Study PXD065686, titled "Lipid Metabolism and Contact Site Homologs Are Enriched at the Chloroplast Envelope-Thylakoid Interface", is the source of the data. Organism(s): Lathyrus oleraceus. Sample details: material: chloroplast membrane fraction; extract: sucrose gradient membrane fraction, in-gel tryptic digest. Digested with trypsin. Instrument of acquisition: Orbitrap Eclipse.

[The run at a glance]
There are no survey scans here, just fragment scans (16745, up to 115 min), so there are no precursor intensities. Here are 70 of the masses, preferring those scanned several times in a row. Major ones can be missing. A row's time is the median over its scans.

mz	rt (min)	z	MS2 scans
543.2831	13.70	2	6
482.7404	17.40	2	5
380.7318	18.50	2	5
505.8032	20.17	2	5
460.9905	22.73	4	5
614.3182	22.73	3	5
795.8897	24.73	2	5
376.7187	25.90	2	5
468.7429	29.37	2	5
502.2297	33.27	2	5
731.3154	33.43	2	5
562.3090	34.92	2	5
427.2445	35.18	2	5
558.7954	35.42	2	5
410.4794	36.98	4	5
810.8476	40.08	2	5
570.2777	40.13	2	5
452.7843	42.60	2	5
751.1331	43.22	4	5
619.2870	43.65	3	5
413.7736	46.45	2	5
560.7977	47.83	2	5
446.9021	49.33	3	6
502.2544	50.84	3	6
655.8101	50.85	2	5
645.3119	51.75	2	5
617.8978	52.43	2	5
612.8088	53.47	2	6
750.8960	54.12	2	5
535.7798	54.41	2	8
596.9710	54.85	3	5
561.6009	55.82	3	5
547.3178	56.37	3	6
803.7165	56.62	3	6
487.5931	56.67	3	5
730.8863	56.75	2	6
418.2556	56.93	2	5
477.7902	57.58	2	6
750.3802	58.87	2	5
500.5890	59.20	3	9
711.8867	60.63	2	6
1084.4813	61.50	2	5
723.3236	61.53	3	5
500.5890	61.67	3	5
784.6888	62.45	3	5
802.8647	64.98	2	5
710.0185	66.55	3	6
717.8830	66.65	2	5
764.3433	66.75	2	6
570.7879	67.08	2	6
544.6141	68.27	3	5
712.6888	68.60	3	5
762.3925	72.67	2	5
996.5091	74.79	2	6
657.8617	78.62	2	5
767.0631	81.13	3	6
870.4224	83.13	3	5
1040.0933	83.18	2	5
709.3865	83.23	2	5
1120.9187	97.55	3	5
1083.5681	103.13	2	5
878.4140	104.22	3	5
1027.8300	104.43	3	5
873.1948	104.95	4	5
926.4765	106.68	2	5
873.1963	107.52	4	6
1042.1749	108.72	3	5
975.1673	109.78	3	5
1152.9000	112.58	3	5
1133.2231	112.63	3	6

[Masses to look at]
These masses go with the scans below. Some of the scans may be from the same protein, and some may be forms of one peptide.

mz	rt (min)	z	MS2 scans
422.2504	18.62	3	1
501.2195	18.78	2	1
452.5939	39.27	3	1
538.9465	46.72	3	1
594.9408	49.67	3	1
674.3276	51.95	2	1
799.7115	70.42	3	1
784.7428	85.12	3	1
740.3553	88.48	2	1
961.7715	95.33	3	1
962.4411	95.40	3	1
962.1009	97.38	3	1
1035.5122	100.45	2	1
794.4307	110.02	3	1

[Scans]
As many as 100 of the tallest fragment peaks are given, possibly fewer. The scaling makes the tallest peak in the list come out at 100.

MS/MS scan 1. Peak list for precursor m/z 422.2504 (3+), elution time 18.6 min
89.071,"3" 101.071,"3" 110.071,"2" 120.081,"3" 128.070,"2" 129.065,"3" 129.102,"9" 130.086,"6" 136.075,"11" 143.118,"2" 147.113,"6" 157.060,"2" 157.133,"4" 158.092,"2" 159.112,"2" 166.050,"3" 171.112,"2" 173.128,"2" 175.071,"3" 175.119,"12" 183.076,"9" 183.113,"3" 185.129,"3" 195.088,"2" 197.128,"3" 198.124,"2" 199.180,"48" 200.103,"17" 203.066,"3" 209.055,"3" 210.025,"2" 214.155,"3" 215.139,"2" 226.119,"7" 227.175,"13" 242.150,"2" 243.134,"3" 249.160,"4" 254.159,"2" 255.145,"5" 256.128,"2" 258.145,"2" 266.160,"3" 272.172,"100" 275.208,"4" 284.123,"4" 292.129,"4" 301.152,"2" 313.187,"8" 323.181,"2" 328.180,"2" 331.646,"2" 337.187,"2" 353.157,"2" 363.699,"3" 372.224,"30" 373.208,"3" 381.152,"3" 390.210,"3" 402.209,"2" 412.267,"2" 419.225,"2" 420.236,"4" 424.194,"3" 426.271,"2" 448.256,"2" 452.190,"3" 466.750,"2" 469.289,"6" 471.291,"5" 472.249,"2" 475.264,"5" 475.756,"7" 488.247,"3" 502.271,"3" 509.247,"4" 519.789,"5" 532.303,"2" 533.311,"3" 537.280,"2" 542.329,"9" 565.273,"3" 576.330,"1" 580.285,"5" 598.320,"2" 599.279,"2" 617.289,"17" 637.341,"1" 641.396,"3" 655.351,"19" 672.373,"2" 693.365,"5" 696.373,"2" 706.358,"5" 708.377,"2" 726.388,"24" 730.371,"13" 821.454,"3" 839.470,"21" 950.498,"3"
Annotation: 147.113 is y(1), 275.208 is y(2), 412.267 is y(3), 469.289 is y(4), 655.351 is y(6), 328.180 is y(6)^2+, 726.388 is y(7), 363.699 is y(7)^2+, 839.470 is y(8), 420.236 is y(8)^2+, 323.181 is y(9)^3+, 519.789 is y(10)^2+, 576.330 is y(11)^2+, 227.175 is b(2), 426.271 is b(4), 129.102 is y(1)-18, 130.086 is y(1)-17, 198.124 is y(3)-17^2+, 637.341 is y(6)-18, 708.377 is y(7)-18, 950.498 is y(9)-17, 475.264 is y(9)-18^2+, 475.756 is y(9)-17^2+, 199.180 is a(2), 242.150 is internal LAG, 313.187 is internal LAQ, 381.152 is internal GEGH, 101.071 is imm(Q), 110.071 is imm(H)
Best match: LLAQLAGEGHKK
How sure: 99%

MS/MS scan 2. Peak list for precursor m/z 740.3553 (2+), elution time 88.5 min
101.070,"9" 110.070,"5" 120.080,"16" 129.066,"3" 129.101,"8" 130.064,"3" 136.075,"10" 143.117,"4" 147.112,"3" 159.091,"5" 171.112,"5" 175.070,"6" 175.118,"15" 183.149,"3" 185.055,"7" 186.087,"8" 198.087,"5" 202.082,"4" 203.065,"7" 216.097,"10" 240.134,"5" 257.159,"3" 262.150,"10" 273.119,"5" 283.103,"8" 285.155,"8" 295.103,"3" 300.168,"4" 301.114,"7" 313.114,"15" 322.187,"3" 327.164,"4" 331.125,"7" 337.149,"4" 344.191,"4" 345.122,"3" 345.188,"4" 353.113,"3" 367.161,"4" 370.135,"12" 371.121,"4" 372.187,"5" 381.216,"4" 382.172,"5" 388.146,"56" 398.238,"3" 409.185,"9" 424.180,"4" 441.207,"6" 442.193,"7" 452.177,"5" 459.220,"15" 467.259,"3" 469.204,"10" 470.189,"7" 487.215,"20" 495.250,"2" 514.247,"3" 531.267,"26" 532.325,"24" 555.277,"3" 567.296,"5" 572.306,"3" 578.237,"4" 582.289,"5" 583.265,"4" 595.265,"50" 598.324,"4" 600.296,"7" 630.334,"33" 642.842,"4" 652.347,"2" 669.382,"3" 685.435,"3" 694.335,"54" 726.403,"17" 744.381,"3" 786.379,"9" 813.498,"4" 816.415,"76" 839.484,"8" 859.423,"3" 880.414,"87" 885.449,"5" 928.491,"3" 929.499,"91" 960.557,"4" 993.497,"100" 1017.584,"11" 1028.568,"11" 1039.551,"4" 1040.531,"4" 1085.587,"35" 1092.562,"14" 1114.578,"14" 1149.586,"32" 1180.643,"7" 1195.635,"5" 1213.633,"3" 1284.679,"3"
Annotation: 175.118 is y(1), 262.150 is y(2), 409.185 is y(3), 595.265 is y(4), 694.335 is y(5), 880.414 is y(6), 993.497 is y(7), 1092.562 is y(8), 1149.586 is y(9), 203.065 is b(2), 331.125 is b(3), 388.146 is b(4), 487.215 is b(5), 600.296 is b(6), 786.379 is b(7), 885.449 is b(8), 345.188 is y(3)-64, 531.267 is y(4)-64, 578.237 is y(4)-17, 630.334 is y(5)-64, 816.415 is y(6)-64, 929.499 is y(7)-64, 1028.568 is y(8)-64, 1085.587 is y(9)-64, 185.055 is b(2)-18, 313.114 is b(3)-18, 370.135 is b(4)-18, 371.121 is b(4)-17, 469.204 is b(5)-18, 470.189 is b(5)-17, 582.289 is b(6)-18, 583.265 is b(6)-17, 175.070 is a(2), 459.220 is a(5), 572.306 is a(6), 186.087 is internal QG, 198.087 is internal SQ-18, 216.097 is internal SQ, 273.119 is internal SQG, 285.155 is internal QGV, 300.168 is internal LW, 372.187 is internal SQGV, 398.238 is internal QGVL, 101.070 is imm(Q), 159.091 is imm(W)
Best match: DSQGVLWVWM[+15.9949]SR
How sure: 99%

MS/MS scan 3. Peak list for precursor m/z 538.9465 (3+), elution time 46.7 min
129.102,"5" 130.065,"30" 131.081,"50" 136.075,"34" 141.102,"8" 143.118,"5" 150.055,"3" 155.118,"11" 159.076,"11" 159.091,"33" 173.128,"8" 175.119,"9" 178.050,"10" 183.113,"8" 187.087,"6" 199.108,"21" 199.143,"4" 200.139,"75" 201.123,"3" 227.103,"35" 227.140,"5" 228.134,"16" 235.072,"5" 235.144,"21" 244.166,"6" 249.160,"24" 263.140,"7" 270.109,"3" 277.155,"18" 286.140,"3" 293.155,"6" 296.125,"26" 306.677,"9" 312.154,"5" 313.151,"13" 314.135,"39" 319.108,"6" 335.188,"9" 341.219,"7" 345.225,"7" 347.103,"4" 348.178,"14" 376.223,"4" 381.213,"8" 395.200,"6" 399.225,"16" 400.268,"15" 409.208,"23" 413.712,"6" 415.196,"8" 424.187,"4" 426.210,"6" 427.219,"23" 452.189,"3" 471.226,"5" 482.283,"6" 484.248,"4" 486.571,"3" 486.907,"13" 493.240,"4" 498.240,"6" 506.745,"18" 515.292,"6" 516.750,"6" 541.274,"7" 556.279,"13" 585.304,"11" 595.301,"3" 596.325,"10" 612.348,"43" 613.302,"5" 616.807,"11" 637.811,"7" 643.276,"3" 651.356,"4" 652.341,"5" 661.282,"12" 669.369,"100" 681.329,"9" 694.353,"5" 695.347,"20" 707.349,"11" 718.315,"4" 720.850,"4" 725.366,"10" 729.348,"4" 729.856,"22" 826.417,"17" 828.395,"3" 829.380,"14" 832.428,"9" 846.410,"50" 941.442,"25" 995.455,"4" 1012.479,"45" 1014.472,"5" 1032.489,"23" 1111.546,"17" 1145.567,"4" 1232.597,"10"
Annotation: 175.119 is y(1), 345.225 is y(3), 482.283 is y(4), 596.325 is y(5), 725.366 is y(6), 826.417 is y(7), 413.712 is y(7)^2+, 941.442 is y(8), 471.226 is y(8)^2+, 1012.479 is y(9), 506.745 is y(9)^2+, 1111.546 is y(10), 556.279 is y(10)^2+, 637.811 is y(11)^2+, 694.353 is y(12)^2+, 228.134 is b(2), 341.219 is b(3), 995.455 is y(9)-17, 200.139 is a(2), 286.140 is internal VAD, 376.223 is internal LYV, 452.189 is internal ENHA, 136.075 is imm(Y)
Best match: NILYVADTENHAVR
How sure: 99%

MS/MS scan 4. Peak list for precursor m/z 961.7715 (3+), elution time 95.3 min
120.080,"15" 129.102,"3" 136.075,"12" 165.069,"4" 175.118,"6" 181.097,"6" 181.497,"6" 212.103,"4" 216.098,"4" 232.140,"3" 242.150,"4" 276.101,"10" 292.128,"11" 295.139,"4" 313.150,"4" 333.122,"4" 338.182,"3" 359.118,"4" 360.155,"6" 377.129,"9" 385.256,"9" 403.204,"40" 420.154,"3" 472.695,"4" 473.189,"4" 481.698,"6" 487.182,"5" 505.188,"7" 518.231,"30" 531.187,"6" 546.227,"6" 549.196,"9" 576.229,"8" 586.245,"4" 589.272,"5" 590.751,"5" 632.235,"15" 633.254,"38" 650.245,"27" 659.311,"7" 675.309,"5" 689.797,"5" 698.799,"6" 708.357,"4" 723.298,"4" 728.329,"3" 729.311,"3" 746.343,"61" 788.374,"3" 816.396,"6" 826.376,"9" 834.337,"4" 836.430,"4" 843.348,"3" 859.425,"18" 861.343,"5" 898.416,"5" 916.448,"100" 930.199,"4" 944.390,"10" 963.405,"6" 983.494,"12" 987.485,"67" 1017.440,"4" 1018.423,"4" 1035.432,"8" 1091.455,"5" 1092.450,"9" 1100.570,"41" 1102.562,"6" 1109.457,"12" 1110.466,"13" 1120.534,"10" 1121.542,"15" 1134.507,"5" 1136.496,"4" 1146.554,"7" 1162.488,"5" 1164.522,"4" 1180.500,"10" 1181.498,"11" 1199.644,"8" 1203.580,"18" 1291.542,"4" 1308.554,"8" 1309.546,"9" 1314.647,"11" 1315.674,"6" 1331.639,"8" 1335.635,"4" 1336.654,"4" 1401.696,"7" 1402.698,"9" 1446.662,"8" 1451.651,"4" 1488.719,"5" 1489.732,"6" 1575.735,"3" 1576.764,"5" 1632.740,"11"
Annotation: 175.118 is y(1), 232.140 is y(2), 403.204 is y(4), 518.231 is y(5), 633.254 is y(6), 746.343 is y(7), 859.425 is y(8), 916.448 is y(9), 987.485 is y(10), 1100.570 is y(11), 1199.644 is y(12), 1401.696 is y(14), 1488.719 is y(15), 276.101 is b(2), 333.122 is b(3), 420.154 is b(4), 549.196 is b(5), 650.245 is b(6), 861.343 is b(8), 1109.457 is b(10), 1180.500 is b(11), 1308.554 is b(12), 728.329 is y(7)-18, 729.311 is y(7)-17, 212.103 is b(2)-64, 531.187 is b(5)-18, 586.245 is b(6)-64, 632.235 is b(6)-18, 1091.455 is b(10)-18, 1162.488 is b(11)-18, 216.098 is internal NT, 242.150 is internal LAG, 295.139 is internal TPN-18, 313.150 is internal TPN, 377.129 is internal SSSD, 659.311 is internal PNTFAQ, 120.080 is imm(F), 1110.466 is b(10) iso1, 1181.498 is b(11) iso1, 1309.546 is b(12) iso1, 1402.698 is y(14) iso1, 1489.732 is y(15) iso1
Best match: M[+15.9949]QGSETPNTFAQSSSDVLAGIIDDGNGR
How sure: 99%

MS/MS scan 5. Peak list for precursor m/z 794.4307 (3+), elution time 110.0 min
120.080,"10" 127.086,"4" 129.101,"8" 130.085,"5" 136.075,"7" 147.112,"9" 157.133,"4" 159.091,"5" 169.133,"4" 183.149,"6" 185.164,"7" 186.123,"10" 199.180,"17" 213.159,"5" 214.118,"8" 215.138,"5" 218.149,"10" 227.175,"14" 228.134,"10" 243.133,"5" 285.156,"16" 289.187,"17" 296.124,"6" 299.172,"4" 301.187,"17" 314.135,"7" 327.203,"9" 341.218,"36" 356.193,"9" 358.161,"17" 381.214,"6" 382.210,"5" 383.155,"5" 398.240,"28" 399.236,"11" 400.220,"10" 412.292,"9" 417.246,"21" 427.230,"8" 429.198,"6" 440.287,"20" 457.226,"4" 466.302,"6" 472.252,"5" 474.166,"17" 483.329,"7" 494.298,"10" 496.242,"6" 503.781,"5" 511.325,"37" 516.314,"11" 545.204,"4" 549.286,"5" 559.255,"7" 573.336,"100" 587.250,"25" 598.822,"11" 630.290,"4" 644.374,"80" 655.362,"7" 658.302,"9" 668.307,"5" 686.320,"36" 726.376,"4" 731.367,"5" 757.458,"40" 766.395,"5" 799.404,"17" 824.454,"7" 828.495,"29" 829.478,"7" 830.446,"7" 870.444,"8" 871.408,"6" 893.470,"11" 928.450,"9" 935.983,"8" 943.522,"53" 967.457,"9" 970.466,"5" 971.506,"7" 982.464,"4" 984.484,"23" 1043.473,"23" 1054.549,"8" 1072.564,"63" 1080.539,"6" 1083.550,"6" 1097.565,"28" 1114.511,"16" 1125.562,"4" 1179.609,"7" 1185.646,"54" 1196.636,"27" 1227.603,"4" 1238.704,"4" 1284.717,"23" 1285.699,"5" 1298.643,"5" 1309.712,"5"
Annotation: 147.112 is y(1), 218.149 is y(2), 289.187 is y(3), 417.246 is y(4), 516.314 is y(5), 573.336 is y(6), 644.374 is y(7), 757.458 is y(8), 828.495 is y(9), 943.522 is y(10), 1072.564 is y(11), 1185.646 is y(12), 1284.717 is y(13), 935.983 is y(18)^2+, 971.506 is y(19)^2+, 227.175 is b(2), 341.218 is b(3), 440.287 is b(4), 511.325 is b(5), 824.454 is b(8), 984.484 is b(9), 1097.565 is b(10), 1196.636 is b(11), 1309.712 is b(12), 129.101 is y(1)-18, 130.085 is y(1)-17, 399.236 is y(4)-18, 400.220 is y(4)-17, 1054.549 is y(11)-18, 494.298 is b(5)-17, 967.457 is b(9)-17, 1080.539 is b(10)-17, 1179.609 is b(11)-17, 199.180 is a(2), 412.292 is a(4), 483.329 is a(5), 185.164 is internal IV-28, 186.123 is internal NV-28, 213.159 is internal IV, 214.118 is internal NV, 215.138 is internal IE-28, 228.134 is internal LN, 243.133 is internal IE, 285.156 is internal NVA, 296.124 is internal PSE-18, 299.172 is internal VQA, 314.135 is internal PSE, 327.203 is internal LNV, 356.193 is internal AGVQ, 358.161 is internal IED, 382.210 is internal NVAP, 398.240 is internal LNVA, 429.198 is internal IEDA, 457.226 is internal VIED, 474.166 is internal PSEC[+57.0215], 587.250 is internal PSEC[+57.0215]I, 686.320 is internal PSEC[+57.0215]IV
Best match: ILNVAPSEC[+57.0215]IVIEDALAGVQAAK
How sure: 99%

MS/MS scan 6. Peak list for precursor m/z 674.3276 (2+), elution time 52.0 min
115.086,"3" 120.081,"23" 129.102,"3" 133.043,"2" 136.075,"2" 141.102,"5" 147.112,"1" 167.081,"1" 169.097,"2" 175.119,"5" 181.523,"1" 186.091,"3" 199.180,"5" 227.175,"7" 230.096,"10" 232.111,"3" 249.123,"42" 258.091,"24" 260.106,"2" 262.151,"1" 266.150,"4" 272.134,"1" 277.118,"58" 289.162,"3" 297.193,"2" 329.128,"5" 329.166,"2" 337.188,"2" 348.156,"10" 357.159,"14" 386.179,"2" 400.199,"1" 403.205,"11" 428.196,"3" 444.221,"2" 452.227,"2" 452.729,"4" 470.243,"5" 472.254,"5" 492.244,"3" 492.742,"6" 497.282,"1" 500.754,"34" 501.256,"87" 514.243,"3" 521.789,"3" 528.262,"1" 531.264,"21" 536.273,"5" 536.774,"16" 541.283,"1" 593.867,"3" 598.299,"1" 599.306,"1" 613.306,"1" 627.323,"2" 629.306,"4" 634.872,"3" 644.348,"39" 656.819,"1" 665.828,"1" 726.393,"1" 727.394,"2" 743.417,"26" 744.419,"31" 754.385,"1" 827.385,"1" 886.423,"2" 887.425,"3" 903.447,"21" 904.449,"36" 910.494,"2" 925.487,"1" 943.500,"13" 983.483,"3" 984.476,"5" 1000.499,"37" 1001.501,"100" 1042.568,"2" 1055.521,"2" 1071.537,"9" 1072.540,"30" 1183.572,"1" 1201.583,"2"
Annotation: 175.119 is y(1), 289.162 is y(2), 403.205 is y(3), 531.264 is y(4), 644.348 is y(5), 743.417 is y(6), 903.447 is y(7), 452.227 is y(7)^2+, 1000.499 is y(8), 500.754 is y(8)^2+, 1071.537 is y(9), 536.273 is y(9)^2+, 277.118 is b(2), 348.156 is b(3), 272.134 is y(2)-17, 386.179 is y(3)-17, 627.323 is y(5)-17, 726.393 is y(6)-17, 886.423 is y(7)-17, 492.244 is y(8)-17^2+, 249.123 is a(2), 141.102 is internal AP-28, 169.097 is internal AP, 230.096 is internal PC[+57.0215]-28, 232.111 is internal C[+57.0215]V-28, 258.091 is internal PC[+57.0215], 260.106 is internal C[+57.0215]V, 329.128 is internal APC[+57.0215], 357.159 is internal PC[+57.0215]V, 428.196 is internal APC[+57.0215]V, 470.243 is internal PC[+57.0215]VL, 598.299 is internal PC[+57.0215]VLQ, 120.081 is imm(F), 133.043 is imm(C(cam))
Best match: FEAPC[+57.0215]VLQNNR
How sure: 99%

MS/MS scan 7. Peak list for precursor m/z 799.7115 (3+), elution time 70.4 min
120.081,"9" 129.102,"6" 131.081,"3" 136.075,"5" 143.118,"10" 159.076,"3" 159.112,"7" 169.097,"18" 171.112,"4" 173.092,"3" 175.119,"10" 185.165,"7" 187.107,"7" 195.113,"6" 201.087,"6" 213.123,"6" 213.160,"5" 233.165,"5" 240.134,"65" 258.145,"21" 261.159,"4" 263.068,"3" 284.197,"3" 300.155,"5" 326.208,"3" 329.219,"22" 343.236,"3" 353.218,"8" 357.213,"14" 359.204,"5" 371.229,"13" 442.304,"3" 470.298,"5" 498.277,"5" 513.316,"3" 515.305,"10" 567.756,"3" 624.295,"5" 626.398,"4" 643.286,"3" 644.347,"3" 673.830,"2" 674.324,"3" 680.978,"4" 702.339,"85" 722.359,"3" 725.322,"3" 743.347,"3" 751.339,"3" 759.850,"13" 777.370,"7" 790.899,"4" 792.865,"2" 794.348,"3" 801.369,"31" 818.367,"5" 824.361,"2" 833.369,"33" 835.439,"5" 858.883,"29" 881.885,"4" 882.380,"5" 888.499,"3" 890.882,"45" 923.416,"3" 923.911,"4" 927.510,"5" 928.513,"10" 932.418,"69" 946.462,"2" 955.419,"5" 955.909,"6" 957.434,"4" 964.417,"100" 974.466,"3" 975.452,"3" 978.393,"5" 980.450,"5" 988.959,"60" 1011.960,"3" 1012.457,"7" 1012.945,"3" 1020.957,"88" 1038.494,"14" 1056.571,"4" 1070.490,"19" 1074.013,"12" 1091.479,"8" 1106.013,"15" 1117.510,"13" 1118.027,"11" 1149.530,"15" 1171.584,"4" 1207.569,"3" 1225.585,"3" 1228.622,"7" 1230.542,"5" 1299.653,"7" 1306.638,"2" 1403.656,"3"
Annotation: 175.119 is y(1), 515.305 is y(4), 644.347 is y(5), 974.466 is y(8), 567.756 is y(9)^2+, 624.295 is y(10)^2+, 673.830 is y(11)^2+, 1403.656 is y(12), 702.339 is y(12)^2+, 759.850 is y(13)^2+, 833.369 is y(14)^2+, 890.882 is y(15)^2+, 964.417 is y(16)^2+, 1020.957 is y(17)^2+, 1070.490 is y(18)^2+, 1106.013 is y(19)^2+, 1149.530 is y(20)^2+, 187.107 is b(2), 258.145 is b(3), 357.213 is b(4), 470.298 is b(5), 498.277 is y(4)-17, 957.434 is y(8)-17, 1230.542 is y(10)-17, 751.339 is y(13)-17^2+, 801.369 is y(14)-64^2+, 824.361 is y(14)-18^2+, 858.883 is y(15)-64^2+, 881.885 is y(15)-18^2+, 932.418 is y(16)-64^2+, 955.419 is y(16)-18^2+, 955.909 is y(16)-17^2+, 988.959 is y(17)-64^2+, 1011.960 is y(17)-18^2+, 1012.457 is y(17)-17^2+, 1038.494 is y(18)-64^2+, 1074.013 is y(19)-64^2+, 169.097 is b(2)-18, 240.134 is b(3)-18, 159.112 is a(2), 329.219 is a(4), 442.304 is a(5), 131.081 is internal SA-28, 143.118 is internal AV-28, 159.076 is internal SA, 171.112 is internal AV, 185.165 is internal VL-28, 213.160 is internal VL, 233.165 is internal LF-28, 261.159 is internal LF, 263.068 is internal DM[+15.9949], 284.197 is internal AVL, 371.229 is internal SAVL, 120.081 is imm(F), 882.380 is y(15)-18^2+ iso1
Best match: VSAVLFDM[+15.9949]DGVLC[+57.0215]NSEEPSRR
How sure: 99%

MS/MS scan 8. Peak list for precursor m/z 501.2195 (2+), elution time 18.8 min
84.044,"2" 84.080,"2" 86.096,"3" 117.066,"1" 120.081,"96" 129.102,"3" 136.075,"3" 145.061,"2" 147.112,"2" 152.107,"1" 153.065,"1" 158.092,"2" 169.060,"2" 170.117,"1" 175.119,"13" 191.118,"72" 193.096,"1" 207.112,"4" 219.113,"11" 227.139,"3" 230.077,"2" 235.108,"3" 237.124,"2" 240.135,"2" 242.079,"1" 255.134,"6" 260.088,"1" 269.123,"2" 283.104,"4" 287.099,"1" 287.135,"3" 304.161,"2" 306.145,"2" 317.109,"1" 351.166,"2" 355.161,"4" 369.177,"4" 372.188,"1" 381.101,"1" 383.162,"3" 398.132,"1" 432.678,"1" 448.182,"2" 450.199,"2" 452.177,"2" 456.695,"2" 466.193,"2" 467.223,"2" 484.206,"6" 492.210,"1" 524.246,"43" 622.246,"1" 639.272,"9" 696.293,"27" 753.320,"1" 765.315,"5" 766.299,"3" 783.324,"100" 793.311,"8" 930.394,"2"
Annotation: 175.119 is y(1), 304.161 is y(2), 467.223 is y(3), 524.246 is y(4), 639.272 is y(5), 696.293 is y(6), 783.324 is y(7), 930.394 is y(8), 219.113 is b(2), 306.145 is b(3), 158.092 is y(1)-17, 287.135 is y(2)-17, 450.199 is y(3)-17, 622.246 is y(5)-17, 765.315 is y(7)-18, 766.299 is y(7)-17, 383.162 is y(7)-18^2+, 456.695 is y(8)-18^2+, 191.118 is a(2), 492.210 is precursor-18^2+, 117.066 is internal SG-28, 145.061 is internal SG, 207.112 is internal FS-28, 230.077 is internal GDG, 235.108 is internal FS, 242.079 is internal SGD-18, 260.088 is internal SGD, 317.109 is internal SGDG, 84.044 is imm(E-18), 120.081 is imm(F), 136.075 is imm(Y)
Best match: AFSGDGYER
How sure: 99%

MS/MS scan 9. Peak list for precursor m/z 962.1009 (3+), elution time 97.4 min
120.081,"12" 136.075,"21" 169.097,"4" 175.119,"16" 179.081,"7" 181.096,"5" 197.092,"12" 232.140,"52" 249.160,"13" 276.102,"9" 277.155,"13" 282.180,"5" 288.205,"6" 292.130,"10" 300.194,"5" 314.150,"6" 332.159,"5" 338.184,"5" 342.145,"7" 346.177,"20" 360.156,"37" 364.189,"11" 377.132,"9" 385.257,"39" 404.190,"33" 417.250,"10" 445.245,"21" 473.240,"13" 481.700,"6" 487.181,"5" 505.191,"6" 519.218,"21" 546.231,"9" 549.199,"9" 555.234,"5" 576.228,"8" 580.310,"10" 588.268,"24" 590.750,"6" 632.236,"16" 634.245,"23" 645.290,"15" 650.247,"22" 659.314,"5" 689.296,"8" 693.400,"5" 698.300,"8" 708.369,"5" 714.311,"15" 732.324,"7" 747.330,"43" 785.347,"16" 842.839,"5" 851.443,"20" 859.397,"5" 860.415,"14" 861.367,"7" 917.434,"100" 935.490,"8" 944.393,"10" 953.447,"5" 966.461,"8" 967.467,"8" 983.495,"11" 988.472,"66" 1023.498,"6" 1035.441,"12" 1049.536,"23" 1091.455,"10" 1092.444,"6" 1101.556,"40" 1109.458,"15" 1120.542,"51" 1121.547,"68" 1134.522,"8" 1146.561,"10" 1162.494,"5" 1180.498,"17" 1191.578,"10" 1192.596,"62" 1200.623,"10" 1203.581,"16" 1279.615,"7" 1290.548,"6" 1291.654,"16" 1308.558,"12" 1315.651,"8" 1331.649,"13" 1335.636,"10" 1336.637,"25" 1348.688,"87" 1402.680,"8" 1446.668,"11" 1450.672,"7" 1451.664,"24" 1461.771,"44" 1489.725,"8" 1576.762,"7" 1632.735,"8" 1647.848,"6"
Compared with scan 4, this peptide measures about 0.99 Da heavier. Shared peaks include that scan's b(2), b(5), b(6), b(10), b(11), b(12), y(1) and y(2). Moved by the same mass: that scan's y(4) to 404.190, y(5) to 519.218, y(6) to 634.245, y(7) to 747.330, y(8) to 860.415.
Annotation: 175.119 is y(1), 232.140 is y(2), 404.190 is y(4), 519.218 is y(5), 634.245 is y(6), 747.330 is y(7), 860.415 is y(8), 917.434 is y(9), 988.472 is y(10), 1101.556 is y(11), 1200.623 is y(12), 1315.651 is y(13), 1402.680 is y(14), 1489.725 is y(15), 1576.762 is y(16), 276.102 is b(2), 549.199 is b(5), 650.247 is b(6), 1109.458 is b(10), 1180.498 is b(11), 1308.558 is b(12), 953.447 is y(19)-17^2+, 632.236 is b(6)-18, 1091.455 is b(10)-18, 1162.494 is b(11)-18, 1290.548 is b(12)-18, 377.132 is internal SSSD, 659.314 is internal PNTFAQ, 120.081 is imm(F)
Best match: M[+15.9949]QGSETPNTFAQSSSDVLAGIIDDGN[+0.9840]GR
How sure: 98%

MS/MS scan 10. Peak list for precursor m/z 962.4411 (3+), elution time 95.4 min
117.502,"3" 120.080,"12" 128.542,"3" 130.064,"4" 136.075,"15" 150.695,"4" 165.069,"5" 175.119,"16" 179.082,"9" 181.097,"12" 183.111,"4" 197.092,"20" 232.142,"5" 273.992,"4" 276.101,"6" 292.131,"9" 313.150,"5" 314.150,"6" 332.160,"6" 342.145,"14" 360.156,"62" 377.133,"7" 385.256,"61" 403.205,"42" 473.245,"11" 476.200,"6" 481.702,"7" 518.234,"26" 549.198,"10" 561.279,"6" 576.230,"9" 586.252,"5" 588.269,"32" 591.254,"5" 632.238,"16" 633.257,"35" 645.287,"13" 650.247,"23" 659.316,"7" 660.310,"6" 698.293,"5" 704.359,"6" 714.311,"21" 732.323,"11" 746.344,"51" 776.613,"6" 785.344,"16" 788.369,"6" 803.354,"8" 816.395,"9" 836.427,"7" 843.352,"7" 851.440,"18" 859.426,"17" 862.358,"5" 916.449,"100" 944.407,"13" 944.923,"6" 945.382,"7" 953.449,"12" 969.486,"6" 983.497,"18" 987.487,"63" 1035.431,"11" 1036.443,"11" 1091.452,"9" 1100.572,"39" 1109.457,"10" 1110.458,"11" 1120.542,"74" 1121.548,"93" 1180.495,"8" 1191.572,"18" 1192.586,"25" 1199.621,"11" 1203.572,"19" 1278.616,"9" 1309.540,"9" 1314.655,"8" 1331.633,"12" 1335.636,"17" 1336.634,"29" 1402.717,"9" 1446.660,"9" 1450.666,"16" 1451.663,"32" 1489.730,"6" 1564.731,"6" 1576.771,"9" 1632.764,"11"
Annotation: 175.119 is y(1), 232.142 is y(2), 403.205 is y(4), 518.234 is y(5), 633.257 is y(6), 746.344 is y(7), 859.426 is y(8), 916.449 is y(9), 987.487 is y(10), 1100.572 is y(11), 1314.655 is y(13), 276.101 is b(2), 549.198 is b(5), 650.247 is b(6), 1109.457 is b(10), 1180.495 is b(11), 969.486 is y(10)-18, 586.252 is b(6)-64, 632.238 is b(6)-18, 1091.452 is b(10)-18, 313.150 is internal TPN, 377.133 is internal SSSD, 659.316 is internal PNTFAQ, 120.080 is imm(F), 1110.458 is b(10) iso1
Best match: M[+15.9949]QGSETPNTFAQSSSDVLAGIIDDGNGR at M+2
How sure: 98%

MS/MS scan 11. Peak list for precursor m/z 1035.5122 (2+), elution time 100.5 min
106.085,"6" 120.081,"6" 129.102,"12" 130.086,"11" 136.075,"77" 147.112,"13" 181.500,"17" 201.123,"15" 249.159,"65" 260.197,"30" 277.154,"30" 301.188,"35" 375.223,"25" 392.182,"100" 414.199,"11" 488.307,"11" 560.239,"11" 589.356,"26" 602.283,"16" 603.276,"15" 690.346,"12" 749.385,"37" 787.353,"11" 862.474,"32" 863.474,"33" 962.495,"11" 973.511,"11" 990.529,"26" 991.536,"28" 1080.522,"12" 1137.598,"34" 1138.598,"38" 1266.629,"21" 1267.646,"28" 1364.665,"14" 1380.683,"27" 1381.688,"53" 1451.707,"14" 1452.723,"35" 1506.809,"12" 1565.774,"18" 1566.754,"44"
Annotation: 147.112 is y(1), 260.197 is y(2), 375.223 is y(3), 488.307 is y(4), 589.356 is y(5), 749.385 is y(6), 862.474 is y(7), 990.529 is y(8), 1137.598 is y(9), 1266.629 is y(10), 1380.683 is y(11), 1565.774 is y(13), 277.154 is b(2), 392.182 is b(3), 690.346 is b(6), 129.102 is y(1)-18, 130.086 is y(1)-17, 973.511 is y(8)-17, 602.283 is b(5)-17, 249.159 is a(2), 414.199 is internal DLNA, 120.081 is imm(F), 136.075 is imm(Y), 863.474 is y(7) iso1, 991.536 is y(8) iso1, 1138.598 is y(9) iso1
Best match: YLDLNANEFQLC[+57.0215]TLDLK
How sure: 99%

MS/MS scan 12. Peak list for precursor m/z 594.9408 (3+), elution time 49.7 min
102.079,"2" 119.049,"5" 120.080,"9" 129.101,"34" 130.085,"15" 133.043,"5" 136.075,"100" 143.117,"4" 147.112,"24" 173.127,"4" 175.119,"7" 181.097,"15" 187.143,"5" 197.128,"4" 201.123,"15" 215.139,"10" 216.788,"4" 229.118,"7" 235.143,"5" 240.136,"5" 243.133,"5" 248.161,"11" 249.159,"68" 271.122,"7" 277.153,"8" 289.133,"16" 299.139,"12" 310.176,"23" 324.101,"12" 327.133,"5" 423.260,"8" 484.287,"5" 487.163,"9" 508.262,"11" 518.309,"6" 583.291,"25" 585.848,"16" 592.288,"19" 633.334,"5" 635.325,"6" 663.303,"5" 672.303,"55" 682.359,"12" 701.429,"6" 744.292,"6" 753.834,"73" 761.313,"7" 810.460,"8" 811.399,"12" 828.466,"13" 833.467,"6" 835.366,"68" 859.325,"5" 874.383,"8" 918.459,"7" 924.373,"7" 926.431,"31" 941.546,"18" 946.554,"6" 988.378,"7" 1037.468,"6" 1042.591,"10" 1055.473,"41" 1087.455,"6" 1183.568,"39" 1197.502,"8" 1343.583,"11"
Annotation: 147.112 is y(1), 310.176 is y(2), 423.260 is y(3), 583.291 is y(4), 682.359 is y(5), 811.399 is y(6), 926.431 is y(7), 1055.473 is y(8), 1183.568 is y(9), 592.288 is y(9)^2+, 672.303 is y(10)^2+, 753.834 is y(11)^2+, 835.366 is y(12)^2+, 277.153 is b(2), 129.101 is y(1)-18, 130.085 is y(1)-17, 1037.468 is y(8)-18, 663.303 is y(10)-18^2+, 249.159 is a(2), 201.123 is internal EV-28, 229.118 is internal EV, 289.133 is internal C[+57.0215]K, 299.139 is internal YY-28, 324.101 is internal YC[+57.0215], 327.133 is internal YY, 487.163 is internal YYC[+57.0215], 133.043 is imm(C(cam)), 136.075 is imm(Y)
Best match: IYYC[+57.0215]KEDEVC[+57.0215]LYK
How sure: 99%

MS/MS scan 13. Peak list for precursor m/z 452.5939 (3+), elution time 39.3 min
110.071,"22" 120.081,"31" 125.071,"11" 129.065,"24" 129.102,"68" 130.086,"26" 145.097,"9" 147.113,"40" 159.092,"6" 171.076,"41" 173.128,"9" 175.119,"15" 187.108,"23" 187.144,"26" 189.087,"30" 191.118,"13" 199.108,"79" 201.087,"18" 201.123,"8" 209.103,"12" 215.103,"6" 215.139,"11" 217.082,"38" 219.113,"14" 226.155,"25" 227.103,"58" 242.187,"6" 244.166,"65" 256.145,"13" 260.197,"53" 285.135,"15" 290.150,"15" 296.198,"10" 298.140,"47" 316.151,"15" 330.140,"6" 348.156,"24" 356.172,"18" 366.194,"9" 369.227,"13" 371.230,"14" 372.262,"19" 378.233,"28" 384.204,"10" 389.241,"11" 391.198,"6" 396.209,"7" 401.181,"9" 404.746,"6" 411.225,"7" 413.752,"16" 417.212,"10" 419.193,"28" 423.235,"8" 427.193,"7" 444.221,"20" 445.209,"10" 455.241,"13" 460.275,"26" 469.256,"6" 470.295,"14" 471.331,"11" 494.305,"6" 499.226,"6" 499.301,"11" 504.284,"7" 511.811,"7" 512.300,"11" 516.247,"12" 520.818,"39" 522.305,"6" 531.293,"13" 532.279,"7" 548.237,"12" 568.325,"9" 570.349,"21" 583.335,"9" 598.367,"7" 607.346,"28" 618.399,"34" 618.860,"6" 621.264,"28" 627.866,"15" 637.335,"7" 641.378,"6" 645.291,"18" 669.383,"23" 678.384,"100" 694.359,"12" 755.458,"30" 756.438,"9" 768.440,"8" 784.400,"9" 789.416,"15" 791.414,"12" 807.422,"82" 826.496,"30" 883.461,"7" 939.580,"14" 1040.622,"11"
Annotation: 147.113 is y(1), 244.166 is y(2), 372.262 is y(3), 471.331 is y(4), 618.399 is y(5), 755.458 is y(6), 378.233 is y(6)^2+, 826.496 is y(7), 413.752 is y(7)^2+, 939.580 is y(8), 470.295 is y(8)^2+, 1040.622 is y(9), 520.818 is y(9)^2+, 570.349 is y(10)^2+, 627.866 is y(11)^2+, 217.082 is b(2), 316.151 is b(3), 129.102 is y(1)-18, 130.086 is y(1)-17, 226.155 is y(2)-18, 511.811 is y(9)-18^2+, 512.300 is y(9)-17^2+, 618.860 is y(11)-18^2+, 298.140 is b(3)-18, 189.087 is a(2), 356.172 is internal AHF, 384.204 is internal HFV, 423.235 is internal TLAH, 455.241 is internal AHFV, 469.256 is internal LAHF, 110.071 is imm(H), 120.081 is imm(F)
Best match: TDVTLAHFVKPK
How sure: 99%

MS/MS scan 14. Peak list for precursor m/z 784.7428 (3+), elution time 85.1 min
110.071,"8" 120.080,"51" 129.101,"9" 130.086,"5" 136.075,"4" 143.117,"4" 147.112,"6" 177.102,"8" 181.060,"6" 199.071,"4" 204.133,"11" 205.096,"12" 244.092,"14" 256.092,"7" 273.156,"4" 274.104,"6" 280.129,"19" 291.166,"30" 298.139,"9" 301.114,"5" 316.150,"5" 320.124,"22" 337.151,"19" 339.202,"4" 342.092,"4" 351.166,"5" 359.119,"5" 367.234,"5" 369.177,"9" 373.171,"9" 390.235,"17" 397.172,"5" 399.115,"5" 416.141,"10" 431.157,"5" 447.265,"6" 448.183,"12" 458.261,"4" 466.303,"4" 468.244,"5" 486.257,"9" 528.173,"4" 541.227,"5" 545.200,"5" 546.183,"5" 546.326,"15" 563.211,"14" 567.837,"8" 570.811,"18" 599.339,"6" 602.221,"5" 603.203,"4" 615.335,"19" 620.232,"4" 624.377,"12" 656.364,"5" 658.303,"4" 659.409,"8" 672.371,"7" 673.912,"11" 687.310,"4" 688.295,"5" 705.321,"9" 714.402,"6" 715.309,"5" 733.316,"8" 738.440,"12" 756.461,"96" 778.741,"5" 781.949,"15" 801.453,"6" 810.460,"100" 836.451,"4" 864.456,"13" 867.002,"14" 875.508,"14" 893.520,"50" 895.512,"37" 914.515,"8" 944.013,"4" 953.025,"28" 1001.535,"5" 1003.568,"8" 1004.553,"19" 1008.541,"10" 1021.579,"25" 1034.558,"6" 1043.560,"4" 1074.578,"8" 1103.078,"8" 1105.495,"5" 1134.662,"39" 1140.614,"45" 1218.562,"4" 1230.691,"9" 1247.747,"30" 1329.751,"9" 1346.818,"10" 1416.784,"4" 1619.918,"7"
Annotation: 147.112 is y(1), 204.133 is y(2), 291.166 is y(3), 390.235 is y(4), 546.326 is y(6), 659.409 is y(7), 756.461 is y(8), 893.520 is y(9), 447.265 is y(9)^2+, 1021.579 is y(10), 1134.662 is y(11), 567.837 is y(11)^2+, 1247.747 is y(12), 624.377 is y(12)^2+, 1346.818 is y(13), 673.912 is y(13)^2+, 738.440 is y(14)^2+, 781.949 is y(15)^2+, 1619.918 is y(16), 810.460 is y(16)^2+, 867.002 is y(17)^2+, 895.512 is y(18)^2+, 953.025 is y(19)^2+, 1074.578 is y(21)^2+, 1103.078 is y(22)^2+, 205.096 is b(2), 320.124 is b(3), 448.183 is b(4), 563.211 is b(5), 620.232 is b(6), 733.316 is b(7), 1218.562 is b(12), 129.101 is y(1)-18, 130.086 is y(1)-17, 273.156 is y(3)-18, 875.508 is y(9)-18, 1003.568 is y(10)-18, 1004.553 is y(10)-17, 801.453 is y(16)-18^2+, 944.013 is y(19)-18^2+, 1008.541 is y(20)-17^2+, 431.157 is b(4)-17, 545.200 is b(5)-18, 546.183 is b(5)-17, 602.221 is b(6)-18, 603.203 is b(6)-17, 715.309 is b(7)-18, 177.102 is a(2), 705.321 is a(7), 778.741 is precursor-18^3+, 244.092 is internal DQ, 256.092 is internal GSE-18, 274.104 is internal GSE, 298.139 is internal SEV-18, 301.114 is internal GDQ, 316.150 is internal SEV, 359.119 is internal DQD, 367.234 is internal PLGV, 373.171 is internal GSEV, 416.141 is internal GDQD, 466.303 is internal PLGVV, 110.071 is imm(H), 120.080 is imm(F)
Best match: FGDQDGIGSEVLLQHPLGVVSGK
How sure: 99%

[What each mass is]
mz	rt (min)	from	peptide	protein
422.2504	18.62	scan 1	LLAQLAGEGHKK	Protein SUPPRESSOR OF QUENCHING 1 (A0A9D4XT53)
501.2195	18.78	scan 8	AFSGDGYER	Protein SUPPRESSOR OF QUENCHING 1 (A0A9D4XT53)
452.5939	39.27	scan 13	TDVTLAHFVKPK	Protein SUPPRESSOR OF QUENCHING 1 (A0A9D4XT53)
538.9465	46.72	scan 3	NILYVADTENHAVR	Protein SUPPRESSOR OF QUENCHING 1 (A0A9D4XT53)
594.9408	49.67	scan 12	IYYC[+57.0215]KEDEVC[+57.0215]LYK	Protein SUPPRESSOR OF QUENCHING 1 (A0A9D4XT53)
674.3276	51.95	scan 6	FEAPC[+57.0215]VLQNNR	TIC55
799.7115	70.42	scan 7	VSAVLFDM[+15.9949]DGVLC[+57.0215]NSEEPSRR	Protein SUPPRESSOR OF QUENCHING 1 (A0A9D4XT53)
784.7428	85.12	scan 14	FGDQDGIGSEVLLQHPLGVVSGK	Protein SUPPRESSOR OF QUENCHING 1 (A0A9D4XT53)
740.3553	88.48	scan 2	DSQGVLWVWM[+15.9949]SR	TIC55
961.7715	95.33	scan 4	M[+15.9949]QGSETPNTFAQSSSDVLAGIIDDGNGR	Protein SUPPRESSOR OF QUENCHING 1 (A0A9D4XT53)
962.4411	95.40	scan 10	M[+15.9949]QGSETPNTFAQSSSDVLAGIIDDGNGR at M+2	Protein SUPPRESSOR OF QUENCHING 1 (A0A9D4XT53)
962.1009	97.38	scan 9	M[+15.9949]QGSETPNTFAQSSSDVLAGIIDDGN[+0.9840]GR	Protein SUPPRESSOR OF QUENCHING 1 (A0A9D4XT53)
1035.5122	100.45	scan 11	YLDLNANEFQLC[+57.0215]TLDLK	Protein SUPPRESSOR OF QUENCHING 1 (A0A9D4XT53)
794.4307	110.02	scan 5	ILNVAPSEC[+57.0215]IVIEDALAGVQAAK	Protein SUPPRESSOR OF QUENCHING 1 (A0A9D4XT53)

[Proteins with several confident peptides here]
- Scans 1, 3, 4, 5, 7, 8, 9, 10, 11, 12, 13 and 14: 10 peptides of Protein SUPPRESSOR OF QUENCHING 1 (KIW84_030628, A0A9D4XT53). These scans cover residues 73-93, 228-250, 300-327, 541-552, 719-732, 802-810, 874-896, 967-983, 1086-1098 and 1116-1127 of its 1139 residues.
- Scans 2 and 6: 2 peptides of Protein TIC 55, chloroplastic (TIC55, O49931). These scans cover residues 201-212 and 307-317 of its 553 residues.